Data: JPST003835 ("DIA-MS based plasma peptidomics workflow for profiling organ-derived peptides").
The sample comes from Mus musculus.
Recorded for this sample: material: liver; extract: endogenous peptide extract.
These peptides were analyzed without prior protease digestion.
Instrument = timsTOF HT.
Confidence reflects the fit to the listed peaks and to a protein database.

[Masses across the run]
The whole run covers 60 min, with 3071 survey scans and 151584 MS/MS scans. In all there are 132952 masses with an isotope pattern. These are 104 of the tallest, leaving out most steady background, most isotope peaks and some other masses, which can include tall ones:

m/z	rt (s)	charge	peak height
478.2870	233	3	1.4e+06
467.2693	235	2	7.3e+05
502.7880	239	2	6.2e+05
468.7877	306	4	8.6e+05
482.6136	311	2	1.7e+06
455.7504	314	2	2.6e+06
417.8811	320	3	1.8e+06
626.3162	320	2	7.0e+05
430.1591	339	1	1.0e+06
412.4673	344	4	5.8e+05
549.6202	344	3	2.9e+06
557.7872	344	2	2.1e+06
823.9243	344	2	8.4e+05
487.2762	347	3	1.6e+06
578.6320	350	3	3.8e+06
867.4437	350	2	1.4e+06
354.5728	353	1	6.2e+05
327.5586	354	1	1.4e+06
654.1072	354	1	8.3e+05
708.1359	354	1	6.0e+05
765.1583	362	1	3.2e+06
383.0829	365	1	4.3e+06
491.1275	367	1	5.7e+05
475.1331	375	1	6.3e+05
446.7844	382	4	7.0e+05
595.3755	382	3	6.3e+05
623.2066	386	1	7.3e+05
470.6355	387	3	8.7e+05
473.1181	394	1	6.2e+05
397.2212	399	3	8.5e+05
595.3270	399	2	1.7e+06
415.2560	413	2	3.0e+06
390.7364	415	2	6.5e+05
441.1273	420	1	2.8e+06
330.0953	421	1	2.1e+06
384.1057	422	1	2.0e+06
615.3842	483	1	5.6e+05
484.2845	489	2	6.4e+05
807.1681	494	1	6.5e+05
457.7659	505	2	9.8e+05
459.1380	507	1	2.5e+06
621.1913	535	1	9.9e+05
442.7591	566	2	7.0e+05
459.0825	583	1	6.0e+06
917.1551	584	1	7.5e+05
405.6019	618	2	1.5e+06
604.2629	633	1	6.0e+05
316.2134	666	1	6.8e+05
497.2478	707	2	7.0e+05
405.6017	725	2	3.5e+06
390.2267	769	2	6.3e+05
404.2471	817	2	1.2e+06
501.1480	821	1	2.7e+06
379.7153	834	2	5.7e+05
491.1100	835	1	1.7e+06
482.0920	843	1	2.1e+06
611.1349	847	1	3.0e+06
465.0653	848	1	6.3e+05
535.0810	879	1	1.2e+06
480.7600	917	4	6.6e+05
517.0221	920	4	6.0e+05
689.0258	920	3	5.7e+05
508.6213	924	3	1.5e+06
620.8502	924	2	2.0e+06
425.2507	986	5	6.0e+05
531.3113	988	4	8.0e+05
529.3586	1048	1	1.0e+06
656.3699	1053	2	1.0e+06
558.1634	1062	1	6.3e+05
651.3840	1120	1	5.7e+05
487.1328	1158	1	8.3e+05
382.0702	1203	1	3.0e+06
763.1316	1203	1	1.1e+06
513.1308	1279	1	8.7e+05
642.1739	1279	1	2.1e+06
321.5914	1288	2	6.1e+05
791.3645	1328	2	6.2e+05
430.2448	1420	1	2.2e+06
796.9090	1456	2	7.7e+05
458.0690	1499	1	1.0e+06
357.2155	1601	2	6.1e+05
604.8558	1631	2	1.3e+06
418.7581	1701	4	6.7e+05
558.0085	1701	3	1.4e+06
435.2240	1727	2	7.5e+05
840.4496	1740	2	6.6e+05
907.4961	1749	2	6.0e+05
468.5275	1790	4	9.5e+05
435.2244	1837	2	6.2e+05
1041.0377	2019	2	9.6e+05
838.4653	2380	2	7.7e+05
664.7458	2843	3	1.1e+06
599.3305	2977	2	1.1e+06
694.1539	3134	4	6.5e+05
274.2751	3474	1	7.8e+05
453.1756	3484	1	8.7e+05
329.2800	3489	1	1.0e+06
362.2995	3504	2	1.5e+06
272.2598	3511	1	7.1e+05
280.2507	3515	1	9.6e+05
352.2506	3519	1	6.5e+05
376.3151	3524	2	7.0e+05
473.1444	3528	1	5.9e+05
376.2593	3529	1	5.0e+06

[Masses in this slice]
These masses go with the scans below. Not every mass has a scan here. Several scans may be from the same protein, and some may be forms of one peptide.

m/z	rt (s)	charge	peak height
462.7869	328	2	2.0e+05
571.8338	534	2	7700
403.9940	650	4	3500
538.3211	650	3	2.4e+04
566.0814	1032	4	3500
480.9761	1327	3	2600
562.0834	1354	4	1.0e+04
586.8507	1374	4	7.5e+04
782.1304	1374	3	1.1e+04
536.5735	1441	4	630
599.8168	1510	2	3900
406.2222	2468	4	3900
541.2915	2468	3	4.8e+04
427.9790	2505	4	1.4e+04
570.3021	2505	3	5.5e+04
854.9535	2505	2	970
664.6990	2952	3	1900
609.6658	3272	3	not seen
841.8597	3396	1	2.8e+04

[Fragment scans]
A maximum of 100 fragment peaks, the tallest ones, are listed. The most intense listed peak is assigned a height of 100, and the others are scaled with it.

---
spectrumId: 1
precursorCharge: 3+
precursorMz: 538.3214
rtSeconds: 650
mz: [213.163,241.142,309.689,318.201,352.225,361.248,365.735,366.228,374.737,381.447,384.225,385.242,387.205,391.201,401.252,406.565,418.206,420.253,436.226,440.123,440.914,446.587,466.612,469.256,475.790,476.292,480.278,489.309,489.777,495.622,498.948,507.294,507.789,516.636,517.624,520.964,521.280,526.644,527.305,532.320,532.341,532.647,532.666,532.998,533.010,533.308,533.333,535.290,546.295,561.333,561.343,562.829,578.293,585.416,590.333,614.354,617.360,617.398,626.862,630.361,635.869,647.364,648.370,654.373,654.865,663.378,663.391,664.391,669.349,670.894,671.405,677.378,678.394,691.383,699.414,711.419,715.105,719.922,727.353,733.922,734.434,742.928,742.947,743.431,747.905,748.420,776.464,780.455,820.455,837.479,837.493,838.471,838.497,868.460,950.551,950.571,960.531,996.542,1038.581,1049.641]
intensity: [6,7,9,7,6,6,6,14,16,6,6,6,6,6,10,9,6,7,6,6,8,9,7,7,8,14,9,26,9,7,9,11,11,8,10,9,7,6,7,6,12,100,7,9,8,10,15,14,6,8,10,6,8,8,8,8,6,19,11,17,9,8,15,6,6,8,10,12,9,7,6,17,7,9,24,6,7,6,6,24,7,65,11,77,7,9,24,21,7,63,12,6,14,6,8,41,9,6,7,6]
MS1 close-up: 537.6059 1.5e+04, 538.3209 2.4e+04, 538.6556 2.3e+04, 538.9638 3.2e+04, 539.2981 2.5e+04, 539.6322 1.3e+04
Fragment assignments:
ion	m/z
y3 +TLK	361.248
y4 +Q	489.309
y5 +K	617.398
y6 +Y	780.455
y7 +G	837.479
y8 +L	950.571
y8²⁺	475.790
y9 +V	1049.641
y11²⁺ +KY	670.894
y12²⁺ +G	699.414
y12³⁺	466.612
y13²⁺ +S	742.928
y13³⁺	495.622
b4	401.252
b6 +YV	663.378
b7 +L	776.464
b9 +GY	996.542
b10²⁺ +K	562.829
b11²⁺ +Q	626.862
b12²⁺ +T	677.378
b13²⁺ +L	733.922
y7-NH3	820.455
b4-NH3	384.225
b5-H2O	546.295
b9-H2O²⁺	489.777
precursor-H2O³⁺	532.320
precursor-NH3³⁺	532.647
y13²⁺ M+1	743.431
Sequence: KSGKYVLGYKQTLK, probability 99%
Source protein: Large ribosomal subunit protein eL30 (Rpl30, P62889)

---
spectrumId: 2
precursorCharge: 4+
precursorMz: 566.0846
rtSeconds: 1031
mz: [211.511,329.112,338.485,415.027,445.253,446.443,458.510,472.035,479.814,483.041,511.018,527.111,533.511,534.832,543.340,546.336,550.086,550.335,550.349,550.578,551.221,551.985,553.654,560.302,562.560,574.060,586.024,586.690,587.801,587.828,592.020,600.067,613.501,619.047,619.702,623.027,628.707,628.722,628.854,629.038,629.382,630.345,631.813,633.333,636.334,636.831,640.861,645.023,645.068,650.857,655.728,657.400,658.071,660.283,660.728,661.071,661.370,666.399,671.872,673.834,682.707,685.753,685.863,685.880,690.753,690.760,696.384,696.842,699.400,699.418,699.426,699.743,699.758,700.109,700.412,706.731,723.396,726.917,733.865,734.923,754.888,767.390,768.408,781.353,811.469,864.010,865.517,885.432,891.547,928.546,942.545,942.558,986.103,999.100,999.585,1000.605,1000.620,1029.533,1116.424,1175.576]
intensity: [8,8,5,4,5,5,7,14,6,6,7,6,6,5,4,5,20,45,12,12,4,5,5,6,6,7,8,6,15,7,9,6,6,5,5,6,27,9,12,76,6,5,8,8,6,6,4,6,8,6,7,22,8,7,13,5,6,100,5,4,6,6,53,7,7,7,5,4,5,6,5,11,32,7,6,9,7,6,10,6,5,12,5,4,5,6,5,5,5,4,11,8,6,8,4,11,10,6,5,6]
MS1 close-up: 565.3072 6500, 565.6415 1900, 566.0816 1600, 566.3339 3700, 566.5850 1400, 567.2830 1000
Fragment assignments:
ion	m/z
b10²⁺	543.340
b13²⁺ +SIN	700.412
b16³⁺ +SRL	586.024
b17²⁺ +Q	942.558
b17³⁺	628.707
b18²⁺ +L	999.100
b18³⁺	666.399
b19³⁺ +V	699.426
b10-NH3²⁺	534.832
b14-H2O²⁺	734.923
precursor-CH4SO⁴⁺	550.086
precursor-CH4SO⁴⁺ M+1	550.335
Sequence: AAKKTKKSLESINSRLQLVM[+15.9949], probability 90%
Source protein: Large ribosomal subunit protein eL30 (Rpl30, P62889)

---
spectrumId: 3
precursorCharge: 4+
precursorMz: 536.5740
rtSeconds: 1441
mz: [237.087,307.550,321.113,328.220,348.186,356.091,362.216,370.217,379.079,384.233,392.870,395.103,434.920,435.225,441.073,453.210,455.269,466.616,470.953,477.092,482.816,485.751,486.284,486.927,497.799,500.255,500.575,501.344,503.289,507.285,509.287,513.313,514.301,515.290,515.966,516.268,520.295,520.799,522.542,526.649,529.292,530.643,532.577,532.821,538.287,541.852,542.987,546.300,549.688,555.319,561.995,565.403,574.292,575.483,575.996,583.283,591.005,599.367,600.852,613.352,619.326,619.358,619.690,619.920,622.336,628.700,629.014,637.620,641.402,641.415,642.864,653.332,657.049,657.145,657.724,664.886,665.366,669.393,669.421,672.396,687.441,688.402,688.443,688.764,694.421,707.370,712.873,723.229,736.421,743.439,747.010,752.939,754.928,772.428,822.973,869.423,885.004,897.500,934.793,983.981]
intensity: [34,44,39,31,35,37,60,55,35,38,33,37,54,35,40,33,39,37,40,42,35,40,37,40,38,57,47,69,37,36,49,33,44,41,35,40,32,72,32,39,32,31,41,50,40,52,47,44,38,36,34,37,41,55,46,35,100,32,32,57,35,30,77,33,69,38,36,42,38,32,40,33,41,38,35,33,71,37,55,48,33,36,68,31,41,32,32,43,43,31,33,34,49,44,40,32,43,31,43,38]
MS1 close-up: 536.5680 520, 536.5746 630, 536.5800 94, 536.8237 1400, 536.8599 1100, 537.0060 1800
Fragment assignments:
ion	m/z
y4	501.344
y6 +SV	687.441
y12²⁺	694.421
b5	513.313
b6 +K	641.415
b9²⁺ +DKE	507.285
b13³⁺	486.284
b14²⁺ +S	772.428
b14³⁺	515.290
b16³⁺ +VQ	591.005
b17³⁺ +L	628.700
y6-H2O	669.421
Sequence: SGRLVKDKEALMKSVQLLK, probability 90%
Source protein: Myb-binding protein 1A (Mybbp1a, Q7TPV4)

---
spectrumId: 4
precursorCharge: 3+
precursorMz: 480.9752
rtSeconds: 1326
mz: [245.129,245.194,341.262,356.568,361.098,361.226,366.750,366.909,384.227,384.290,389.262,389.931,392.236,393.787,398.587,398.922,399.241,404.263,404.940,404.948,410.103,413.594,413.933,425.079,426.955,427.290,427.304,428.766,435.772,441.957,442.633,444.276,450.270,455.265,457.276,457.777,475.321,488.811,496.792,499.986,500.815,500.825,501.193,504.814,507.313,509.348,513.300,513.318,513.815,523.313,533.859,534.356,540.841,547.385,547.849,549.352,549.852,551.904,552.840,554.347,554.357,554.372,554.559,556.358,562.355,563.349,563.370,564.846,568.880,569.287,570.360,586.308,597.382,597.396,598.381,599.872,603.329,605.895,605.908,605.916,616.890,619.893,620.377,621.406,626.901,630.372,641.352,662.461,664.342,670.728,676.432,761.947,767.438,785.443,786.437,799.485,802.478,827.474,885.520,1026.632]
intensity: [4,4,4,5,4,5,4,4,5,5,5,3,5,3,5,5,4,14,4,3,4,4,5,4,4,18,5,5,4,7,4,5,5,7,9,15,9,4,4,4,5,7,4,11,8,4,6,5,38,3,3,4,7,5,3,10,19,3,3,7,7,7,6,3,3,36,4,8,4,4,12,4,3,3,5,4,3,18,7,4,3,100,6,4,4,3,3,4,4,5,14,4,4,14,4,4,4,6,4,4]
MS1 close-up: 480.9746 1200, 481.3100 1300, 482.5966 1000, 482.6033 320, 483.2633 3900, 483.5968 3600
Fragment assignments:
ion	m/z
b2 +MI	245.129
b5 +RQG	586.308
b7 +KA	785.443
b8²⁺ +K	457.276
b9 +L	1026.632
b9²⁺	513.815
b10²⁺ +V	563.349
b11²⁺ +I	619.893
b12²⁺ +L	676.432
b5-NH3	569.287
b7-H2O	767.438
b7-H2O²⁺	384.227
b9-H2O²⁺	504.814
b10-H2O²⁺	554.347
Sequence: MIRQGKAKLVILA, probability 99%
Source protein: Large ribosomal subunit protein eL30 (Rpl30, P62889)

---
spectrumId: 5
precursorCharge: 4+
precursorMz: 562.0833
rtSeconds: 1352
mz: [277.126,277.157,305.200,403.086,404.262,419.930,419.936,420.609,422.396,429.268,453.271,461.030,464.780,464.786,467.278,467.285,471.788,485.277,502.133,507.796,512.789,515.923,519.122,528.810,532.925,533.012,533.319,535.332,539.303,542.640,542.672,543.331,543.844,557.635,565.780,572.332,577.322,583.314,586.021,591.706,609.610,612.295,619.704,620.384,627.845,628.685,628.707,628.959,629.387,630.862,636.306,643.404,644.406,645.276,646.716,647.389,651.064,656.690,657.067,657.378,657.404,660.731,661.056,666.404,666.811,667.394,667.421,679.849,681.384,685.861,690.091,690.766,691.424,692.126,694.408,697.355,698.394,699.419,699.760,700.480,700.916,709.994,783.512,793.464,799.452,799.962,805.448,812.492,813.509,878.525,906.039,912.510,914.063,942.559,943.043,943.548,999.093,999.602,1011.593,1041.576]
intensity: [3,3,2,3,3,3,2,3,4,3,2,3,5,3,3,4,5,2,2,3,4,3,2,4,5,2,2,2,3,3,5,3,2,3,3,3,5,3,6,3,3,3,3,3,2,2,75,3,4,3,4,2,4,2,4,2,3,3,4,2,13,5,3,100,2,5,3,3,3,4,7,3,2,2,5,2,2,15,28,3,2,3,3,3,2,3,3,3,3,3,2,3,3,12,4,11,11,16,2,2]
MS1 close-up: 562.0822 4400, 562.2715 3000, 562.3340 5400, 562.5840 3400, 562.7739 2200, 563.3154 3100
Against scan 2, the neutral mass is about 16.01 Da lighter. The peaks in common include scan 2's b10²⁺, b16³⁺, b17²⁺, b17³⁺, b18²⁺, b18³⁺ and b19³⁺.
Fragment assignments:
ion	m/z
b10²⁺	543.331
b12²⁺ +SI	643.404
b12³⁺	429.268
b13³⁺ +N	467.278
b16²⁺ +SRL	878.525
b16³⁺	586.021
b17²⁺ +Q	942.559
b17³⁺	628.707
b18²⁺ +L	999.093
b18³⁺	666.404
b19³⁺ +V	699.419
b13-H2O²⁺	691.424
b18²⁺ M+1	999.602
Sequence: AAKKTKKSLESINSRLQLVM, probability 85%
Source protein: Large ribosomal subunit protein eL30 (Rpl30, P62889)

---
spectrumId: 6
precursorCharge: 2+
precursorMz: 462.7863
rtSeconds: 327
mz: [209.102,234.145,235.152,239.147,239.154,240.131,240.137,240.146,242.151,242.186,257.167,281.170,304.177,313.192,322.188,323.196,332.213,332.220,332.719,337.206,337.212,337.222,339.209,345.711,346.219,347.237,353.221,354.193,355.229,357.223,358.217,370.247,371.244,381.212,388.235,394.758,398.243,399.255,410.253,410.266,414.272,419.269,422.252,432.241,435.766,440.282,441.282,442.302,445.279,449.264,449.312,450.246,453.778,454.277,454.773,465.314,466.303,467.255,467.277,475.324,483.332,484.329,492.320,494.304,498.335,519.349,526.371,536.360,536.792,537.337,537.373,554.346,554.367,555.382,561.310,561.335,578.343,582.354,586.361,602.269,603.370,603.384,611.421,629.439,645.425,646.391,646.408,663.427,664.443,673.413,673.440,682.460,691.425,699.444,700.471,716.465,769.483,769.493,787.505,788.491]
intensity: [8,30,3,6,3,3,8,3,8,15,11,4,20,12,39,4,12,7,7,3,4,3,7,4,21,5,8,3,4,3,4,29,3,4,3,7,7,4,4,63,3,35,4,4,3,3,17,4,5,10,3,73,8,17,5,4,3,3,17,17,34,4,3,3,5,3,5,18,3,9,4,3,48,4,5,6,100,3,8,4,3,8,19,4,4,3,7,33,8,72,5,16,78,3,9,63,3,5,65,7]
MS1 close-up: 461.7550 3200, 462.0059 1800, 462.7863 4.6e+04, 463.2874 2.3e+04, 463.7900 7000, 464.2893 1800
Fragment assignments:
ion	m/z
y2 +KS	234.145
y4 +KI	475.324
y5 +Q	603.384
y6 +L	716.465
y7 +A	787.505
b2 +HA	209.102
b3 +L	322.188
b4 +Q	450.246
b5 +K	578.343
b6 +I	691.425
b6²⁺	346.219
b7²⁺ +K	410.266
y5-NH3	586.361
y6-NH3	699.444
y7-H2O	769.493
b3-H2O	304.177
b4-H2O	432.241
b5-NH3	561.310
b6-H2O	673.413
b6-H2O²⁺	337.212
a4	422.252
a6	663.427
precursor-H2O²⁺	453.778
precursor-NH3²⁺	454.277
internal LQ	242.151
internal KI	242.186
internal LQK	370.247
internal ALQK	441.282
internal LQKI	483.332
Sequence: HALQKIKS, probability 99%
Source protein: Phenylalanine-4-hydroxylase (Pah, P16331)

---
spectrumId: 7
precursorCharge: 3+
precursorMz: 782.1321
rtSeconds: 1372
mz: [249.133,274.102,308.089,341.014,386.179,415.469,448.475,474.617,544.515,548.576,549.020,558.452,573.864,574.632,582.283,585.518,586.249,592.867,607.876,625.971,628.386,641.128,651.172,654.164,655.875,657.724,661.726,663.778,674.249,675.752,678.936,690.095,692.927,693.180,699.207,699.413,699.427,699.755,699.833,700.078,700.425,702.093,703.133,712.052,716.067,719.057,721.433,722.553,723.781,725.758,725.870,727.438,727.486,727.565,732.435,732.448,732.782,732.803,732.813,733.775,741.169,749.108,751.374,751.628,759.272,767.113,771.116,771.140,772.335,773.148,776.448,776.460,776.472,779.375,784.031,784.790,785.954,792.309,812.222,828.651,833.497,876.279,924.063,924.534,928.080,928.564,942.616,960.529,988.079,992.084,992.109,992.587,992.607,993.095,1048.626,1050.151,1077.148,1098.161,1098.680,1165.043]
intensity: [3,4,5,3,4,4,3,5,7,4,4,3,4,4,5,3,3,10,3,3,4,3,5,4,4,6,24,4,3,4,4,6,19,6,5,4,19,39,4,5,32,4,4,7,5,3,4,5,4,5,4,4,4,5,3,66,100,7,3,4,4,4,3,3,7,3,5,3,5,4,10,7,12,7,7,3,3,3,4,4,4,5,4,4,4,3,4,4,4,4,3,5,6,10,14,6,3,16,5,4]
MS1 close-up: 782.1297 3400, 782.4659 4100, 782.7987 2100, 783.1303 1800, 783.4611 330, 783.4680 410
Relative to scan 5, this peptide measures about 99.07 Da heavier. Shifted by that mass, divided by the ion's charge: that scan's b10²⁺ to 592.867 (b11²⁺ here), b12²⁺ to 692.927 (b13²⁺ here), b17²⁺ to 992.084 (b18²⁺ here), b18²⁺ to 1048.626 (b19²⁺ here).
Fragment assignments:
ion	m/z
y8	960.529
y17²⁺	988.079
y20³⁺ +AAK	749.108
b7	727.486
b9 +KS	942.616
b11²⁺ +LE	592.867
b13²⁺ +SI	692.927
b18²⁺	992.084
b19²⁺ +L	1048.626
b20²⁺ +V	1098.161
precursor-NH3³⁺	776.460
b18²⁺ M+1	992.587
b18²⁺ M+2	993.095
Sequence: VAAKKTKKSLESINSRLQLVM, probability 90%
Source protein: Large ribosomal subunit protein eL30 (Rpl30, P62889)

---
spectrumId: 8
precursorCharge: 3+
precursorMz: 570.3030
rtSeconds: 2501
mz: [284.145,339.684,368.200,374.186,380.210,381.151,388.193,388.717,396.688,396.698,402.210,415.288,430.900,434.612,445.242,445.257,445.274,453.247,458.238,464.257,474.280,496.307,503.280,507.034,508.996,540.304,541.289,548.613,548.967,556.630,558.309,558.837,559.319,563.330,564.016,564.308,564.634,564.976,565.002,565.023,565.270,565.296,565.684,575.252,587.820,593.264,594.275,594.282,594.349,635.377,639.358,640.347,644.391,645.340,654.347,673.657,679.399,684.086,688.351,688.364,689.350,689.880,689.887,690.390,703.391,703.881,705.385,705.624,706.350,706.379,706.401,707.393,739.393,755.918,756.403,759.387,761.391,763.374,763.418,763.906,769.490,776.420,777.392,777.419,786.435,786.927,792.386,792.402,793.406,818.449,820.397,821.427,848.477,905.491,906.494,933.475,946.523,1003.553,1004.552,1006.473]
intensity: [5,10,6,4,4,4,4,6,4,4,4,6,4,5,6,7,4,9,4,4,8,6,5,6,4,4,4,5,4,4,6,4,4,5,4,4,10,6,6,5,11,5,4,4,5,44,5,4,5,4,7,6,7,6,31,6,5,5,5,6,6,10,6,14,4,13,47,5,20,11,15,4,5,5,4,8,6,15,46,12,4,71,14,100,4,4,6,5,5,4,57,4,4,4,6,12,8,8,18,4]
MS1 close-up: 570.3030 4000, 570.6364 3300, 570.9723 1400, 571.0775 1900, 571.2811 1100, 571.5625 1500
Fragment assignments:
ion	m/z
y3 +VFH	402.210
y4 +R	558.309
y5 +F	705.385
y6 +A	776.420
y6²⁺	388.717
y7²⁺ +L	445.257
y8 +G	946.523
y9 +G	1003.553
y12²⁺ +DFL	689.880
b5	593.264
b6 +L	706.350
b7 +G	763.374
b8 +G	820.397
b9 +L	933.475
b12²⁺ +AFR	654.347
b13²⁺ +V	703.881
b14²⁺ +F	777.419
y4-H2O	540.304
y4-NH3	541.289
y6-NH3	759.387
b5-H2O	575.252
b6-H2O	688.351
b9-H2O²⁺	458.238
b12-H2O²⁺	645.340
a5	565.270
a8	792.402
a9	905.491
precursor-H2O³⁺	564.308
precursor-NH3³⁺	564.634
internal AFRV	474.280
Sequence: SSRDFLGGLAFRVFH, probability 99%
Source protein: Phenylalanine-4-hydroxylase (Pah, P16331)

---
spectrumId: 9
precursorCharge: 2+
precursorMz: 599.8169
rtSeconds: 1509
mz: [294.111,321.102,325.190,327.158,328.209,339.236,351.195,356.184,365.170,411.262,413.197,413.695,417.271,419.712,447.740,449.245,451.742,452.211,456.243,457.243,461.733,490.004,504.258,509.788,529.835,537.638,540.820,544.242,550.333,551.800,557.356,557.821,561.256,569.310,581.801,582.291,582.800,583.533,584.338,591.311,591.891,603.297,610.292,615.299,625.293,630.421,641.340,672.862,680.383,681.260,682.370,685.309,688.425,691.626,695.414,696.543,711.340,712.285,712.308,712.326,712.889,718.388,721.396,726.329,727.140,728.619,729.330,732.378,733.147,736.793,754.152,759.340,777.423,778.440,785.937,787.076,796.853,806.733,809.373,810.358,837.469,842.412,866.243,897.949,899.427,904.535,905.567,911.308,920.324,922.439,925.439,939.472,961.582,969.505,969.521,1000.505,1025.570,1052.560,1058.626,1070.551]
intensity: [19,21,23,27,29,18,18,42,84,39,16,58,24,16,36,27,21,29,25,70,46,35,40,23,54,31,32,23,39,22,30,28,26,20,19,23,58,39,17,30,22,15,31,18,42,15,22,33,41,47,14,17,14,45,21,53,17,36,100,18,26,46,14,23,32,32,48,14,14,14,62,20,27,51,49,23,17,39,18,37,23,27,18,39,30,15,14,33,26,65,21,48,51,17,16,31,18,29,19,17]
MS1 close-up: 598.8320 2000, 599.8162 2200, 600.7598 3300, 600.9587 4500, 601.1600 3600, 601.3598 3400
Fragment assignments:
ion	m/z
y5	584.338
y6 +H	721.396
y8 +FT	969.521
y9 +T	1070.551
b5	615.299
b6 +N	729.330
b6²⁺	365.170
b7²⁺ +P	413.695
b8 +L	939.472
b9 +L	1052.560
b6-NH3	712.308
b7-NH3	809.373
b8-NH3	922.439
b8-NH3²⁺	461.733
precursor-NH3²⁺	591.311
Sequence: QTFTHNPLLQ, probability 99%
Source protein: Mitochondrial inner membrane protein OXA1L (Oxa1l, Q8BGA9)

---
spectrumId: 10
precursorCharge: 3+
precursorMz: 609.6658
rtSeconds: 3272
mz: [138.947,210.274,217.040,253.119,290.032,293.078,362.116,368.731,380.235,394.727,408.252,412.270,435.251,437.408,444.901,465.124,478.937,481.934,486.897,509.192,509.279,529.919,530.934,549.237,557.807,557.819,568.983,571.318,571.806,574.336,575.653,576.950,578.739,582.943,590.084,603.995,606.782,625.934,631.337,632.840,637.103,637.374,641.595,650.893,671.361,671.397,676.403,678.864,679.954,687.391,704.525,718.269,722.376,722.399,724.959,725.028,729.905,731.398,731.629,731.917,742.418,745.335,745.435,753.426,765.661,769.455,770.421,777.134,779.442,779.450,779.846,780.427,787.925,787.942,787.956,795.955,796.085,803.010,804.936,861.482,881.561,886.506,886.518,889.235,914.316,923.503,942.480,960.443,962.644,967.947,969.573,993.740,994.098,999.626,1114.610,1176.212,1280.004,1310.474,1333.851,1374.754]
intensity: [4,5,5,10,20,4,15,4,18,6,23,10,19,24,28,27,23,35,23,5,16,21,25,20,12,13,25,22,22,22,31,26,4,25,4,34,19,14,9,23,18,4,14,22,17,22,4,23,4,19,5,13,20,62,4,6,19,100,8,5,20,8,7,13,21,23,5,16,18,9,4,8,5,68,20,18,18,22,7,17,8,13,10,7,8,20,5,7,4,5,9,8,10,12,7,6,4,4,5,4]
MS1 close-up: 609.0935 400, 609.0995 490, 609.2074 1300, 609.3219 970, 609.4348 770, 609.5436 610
Fragment assignments:
ion	m/z
y2 +FS	253.119
b8	886.506
b10 +PM	1114.610
b10²⁺	557.807
b11²⁺ +F	631.337
b12 +L	1374.754
b13²⁺ +S	731.398
b14²⁺ +L	787.942
b15²⁺ +F	861.482
b7-NH3	770.421
b8-NH3²⁺	435.251
b12-H2O²⁺	678.864
b13-H2O²⁺	722.399
b14-NH3²⁺	779.442
precursor-NH3³⁺	603.995
Sequence: KRNSSLTVPMFLSLFS, probability 90%
Source protein: Myb-binding protein 1A (Mybbp1a, Q7TPV4)

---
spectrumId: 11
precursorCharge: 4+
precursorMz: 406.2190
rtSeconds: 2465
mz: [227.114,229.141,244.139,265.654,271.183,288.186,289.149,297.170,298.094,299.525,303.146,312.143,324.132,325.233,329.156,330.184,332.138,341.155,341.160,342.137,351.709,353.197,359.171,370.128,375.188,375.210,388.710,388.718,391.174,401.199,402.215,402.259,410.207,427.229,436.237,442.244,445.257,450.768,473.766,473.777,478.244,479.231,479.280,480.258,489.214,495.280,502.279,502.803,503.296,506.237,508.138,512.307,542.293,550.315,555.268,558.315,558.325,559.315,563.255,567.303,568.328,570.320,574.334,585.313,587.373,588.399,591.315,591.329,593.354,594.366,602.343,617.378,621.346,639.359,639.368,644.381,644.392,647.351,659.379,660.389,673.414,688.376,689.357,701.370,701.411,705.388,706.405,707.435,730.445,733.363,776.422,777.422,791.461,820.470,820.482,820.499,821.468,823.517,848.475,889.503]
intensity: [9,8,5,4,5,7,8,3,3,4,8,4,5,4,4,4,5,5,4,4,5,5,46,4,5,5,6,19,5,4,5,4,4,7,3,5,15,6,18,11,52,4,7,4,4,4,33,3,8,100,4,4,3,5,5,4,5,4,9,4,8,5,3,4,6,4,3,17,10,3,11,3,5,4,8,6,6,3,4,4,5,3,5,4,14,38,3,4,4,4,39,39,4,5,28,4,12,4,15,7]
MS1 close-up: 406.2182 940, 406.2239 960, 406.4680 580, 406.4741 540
Against scan 8, the neutral mass is about 87.04 Da lighter. Shared peaks include that scan's y3, y4, y5, y6, y6²⁺ and y7²⁺. Moved by the same mass: scan 8's b8 to 733.363 (b7 here).
Fragment assignments:
ion	m/z
y2 +FH	303.146
y3 +V	402.215
y4 +R	558.315
y5 +F	705.388
y5²⁺	353.197
y6 +A	776.422
y6²⁺	388.710
y7 +L	889.503
y7²⁺	445.257
y7³⁺	297.170
y8²⁺ +G	473.766
y9²⁺ +G	502.279
b2 +SR	244.139
b3 +D	359.171
b4 +F	506.237
b7 +LGG	733.363
y10-NH3²⁺	550.315
b2-NH3	227.114
b3-H2O	341.155
b3-NH3	342.137
b4-NH3	489.214
a4	478.244
y6 M+1	777.422
Sequence: SRDFLGGLAFRVFH, probability 99%
Source protein: Phenylalanine-4-hydroxylase (Pah, P16331)

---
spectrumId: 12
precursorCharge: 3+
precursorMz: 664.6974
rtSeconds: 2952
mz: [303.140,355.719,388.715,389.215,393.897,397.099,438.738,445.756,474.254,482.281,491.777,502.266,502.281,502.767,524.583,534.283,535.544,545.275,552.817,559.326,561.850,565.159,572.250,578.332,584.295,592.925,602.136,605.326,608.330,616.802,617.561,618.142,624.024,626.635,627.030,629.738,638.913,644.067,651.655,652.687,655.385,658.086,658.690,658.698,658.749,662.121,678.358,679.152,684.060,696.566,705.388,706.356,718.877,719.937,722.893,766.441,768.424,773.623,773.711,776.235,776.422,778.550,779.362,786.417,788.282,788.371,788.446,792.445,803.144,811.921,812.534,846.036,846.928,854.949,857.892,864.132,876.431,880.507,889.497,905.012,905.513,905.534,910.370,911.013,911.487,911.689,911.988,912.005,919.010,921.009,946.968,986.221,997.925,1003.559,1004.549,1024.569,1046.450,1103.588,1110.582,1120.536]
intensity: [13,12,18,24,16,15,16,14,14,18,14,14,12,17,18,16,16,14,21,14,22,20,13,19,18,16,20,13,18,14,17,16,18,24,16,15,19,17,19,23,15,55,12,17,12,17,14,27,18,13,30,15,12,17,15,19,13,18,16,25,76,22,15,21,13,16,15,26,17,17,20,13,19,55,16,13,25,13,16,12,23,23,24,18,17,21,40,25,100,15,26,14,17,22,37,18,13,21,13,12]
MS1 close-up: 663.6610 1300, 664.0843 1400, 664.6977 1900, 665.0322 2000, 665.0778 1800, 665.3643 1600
Against scan 8, the neutral mass is about 283.18 Da heavier. Shared peaks include that scan's y5, y6, y6²⁺ and y9. Moved by the same mass, divided by the ion's charge: scan 8's b8 to 1103.588 (b11 here), b14²⁺ to 919.010 (b17²⁺ here).
Fragment assignments:
ion	m/z
y2 +FH	303.140
y5 +FRV	705.388
y6 +A	776.422
y6²⁺	388.715
y7 +L	889.497
y9 +GG	1003.559
y9²⁺	502.281
y15²⁺	854.949
y16²⁺ +L	911.487
b8²⁺	438.738
b11 +LGG	1103.588
b17²⁺	919.010
precursor-H2O³⁺	658.698
Sequence: GLLSSRDFLGGLAFRVFH, probability 99%
Source protein: Phenylalanine-4-hydroxylase (Pah, P16331)

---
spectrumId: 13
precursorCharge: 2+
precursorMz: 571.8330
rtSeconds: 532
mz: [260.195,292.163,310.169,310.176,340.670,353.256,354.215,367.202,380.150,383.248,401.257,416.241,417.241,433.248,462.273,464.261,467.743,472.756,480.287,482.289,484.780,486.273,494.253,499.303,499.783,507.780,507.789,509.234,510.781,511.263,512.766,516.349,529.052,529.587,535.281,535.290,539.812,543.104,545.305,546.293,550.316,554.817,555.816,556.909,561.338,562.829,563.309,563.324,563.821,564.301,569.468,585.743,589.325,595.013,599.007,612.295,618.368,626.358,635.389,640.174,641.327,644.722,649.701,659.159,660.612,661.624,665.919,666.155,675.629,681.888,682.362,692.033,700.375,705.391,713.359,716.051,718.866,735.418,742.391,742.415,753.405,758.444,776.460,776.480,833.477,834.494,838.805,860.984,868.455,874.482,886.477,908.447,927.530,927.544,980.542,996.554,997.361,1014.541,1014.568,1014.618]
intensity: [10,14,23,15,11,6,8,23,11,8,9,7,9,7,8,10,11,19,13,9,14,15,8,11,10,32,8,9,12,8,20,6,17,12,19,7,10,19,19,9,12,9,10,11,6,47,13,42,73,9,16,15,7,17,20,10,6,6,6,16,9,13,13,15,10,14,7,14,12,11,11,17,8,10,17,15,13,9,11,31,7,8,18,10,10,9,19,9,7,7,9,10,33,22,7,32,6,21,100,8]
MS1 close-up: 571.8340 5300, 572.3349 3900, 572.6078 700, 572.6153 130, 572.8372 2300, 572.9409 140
Relative to scan 1, this peptide measures about 470.29 Da lighter. Shared peaks include scan 1's b4, b7 and b9. Moved by the same mass, divided by the ion's charge: that scan's y8 to 480.287 (y4 here), y12²⁺ to 464.261 (y8²⁺ here), y13²⁺ to 507.789 (y9²⁺ here).
Fragment assignments:
ion	m/z
y2 +YK	310.176
y3 +G	367.202
y4 +L	480.287
y6 +YV	742.415
y8 +GK	927.530
y8²⁺	464.261
y9 +S	1014.568
y9²⁺	507.789
b4	401.257
b7 +YVL	776.460
b8 +G	833.477
b8²⁺	417.241
b9 +Y	996.554
y4-H2O	462.273
b4-H2O	383.248
b5-H2O	546.293
b7-H2O	758.444
precursor-H2O²⁺	562.829
precursor-NH3²⁺	563.324
internal YVLG	433.248
Sequence: KSGKYVLGYK, probability 99%
Source protein: Large ribosomal subunit protein eL30 (Rpl30, P62889)

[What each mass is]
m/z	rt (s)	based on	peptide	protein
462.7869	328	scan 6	HALQKIKS	Pah
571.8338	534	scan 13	KSGKYVLGYK	Rpl30
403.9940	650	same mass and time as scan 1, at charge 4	KSGKYVLGYKQTLK	Rpl30
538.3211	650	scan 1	KSGKYVLGYKQTLK	Rpl30
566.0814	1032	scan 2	AAKKTKKSLESINSRLQLVM[+15.9949]	Rpl30
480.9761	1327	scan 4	MIRQGKAKLVILA	Rpl30
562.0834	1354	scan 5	AAKKTKKSLESINSRLQLVM	Rpl30
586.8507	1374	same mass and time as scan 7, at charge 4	VAAKKTKKSLESINSRLQLVM	Rpl30
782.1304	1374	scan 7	VAAKKTKKSLESINSRLQLVM	Rpl30
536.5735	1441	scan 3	SGRLVKDKEALMKSVQLLK	Mybbp1a
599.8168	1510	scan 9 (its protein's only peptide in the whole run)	QTFTHNPLLQ	Oxa1l (rests on one peptide)
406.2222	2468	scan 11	SRDFLGGLAFRVFH	Pah
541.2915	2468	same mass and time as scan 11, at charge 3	SRDFLGGLAFRVFH	Pah
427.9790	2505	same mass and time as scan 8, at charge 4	SSRDFLGGLAFRVFH	Pah
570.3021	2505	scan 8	SSRDFLGGLAFRVFH	Pah
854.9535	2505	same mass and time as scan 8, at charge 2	SSRDFLGGLAFRVFH	Pah
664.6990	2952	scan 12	GLLSSRDFLGGLAFRVFH	Pah
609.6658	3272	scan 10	KRNSSLTVPMFLSLFS	Mybbp1a
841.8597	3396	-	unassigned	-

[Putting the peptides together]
- Scans 1, 2, 4, 5, 7 and 13: 5 peptides of Large ribosomal subunit protein eL30 (Rpl30, P62889). These scans cover residues 2-49 of its 115 residues.
- Scans 3 and 10: 2 peptides of Myb-binding protein 1A (Mybbp1a, Q7TPV4). These scans cover residues 144-162 and 983-998 of its 1344 residues.
- Scans 6, 8, 11 and 12: 4 peptides of Phenylalanine-4-hydroxylase (Pah, P16331). These scans cover residues 247-264 and 446-453 of its 453 residues.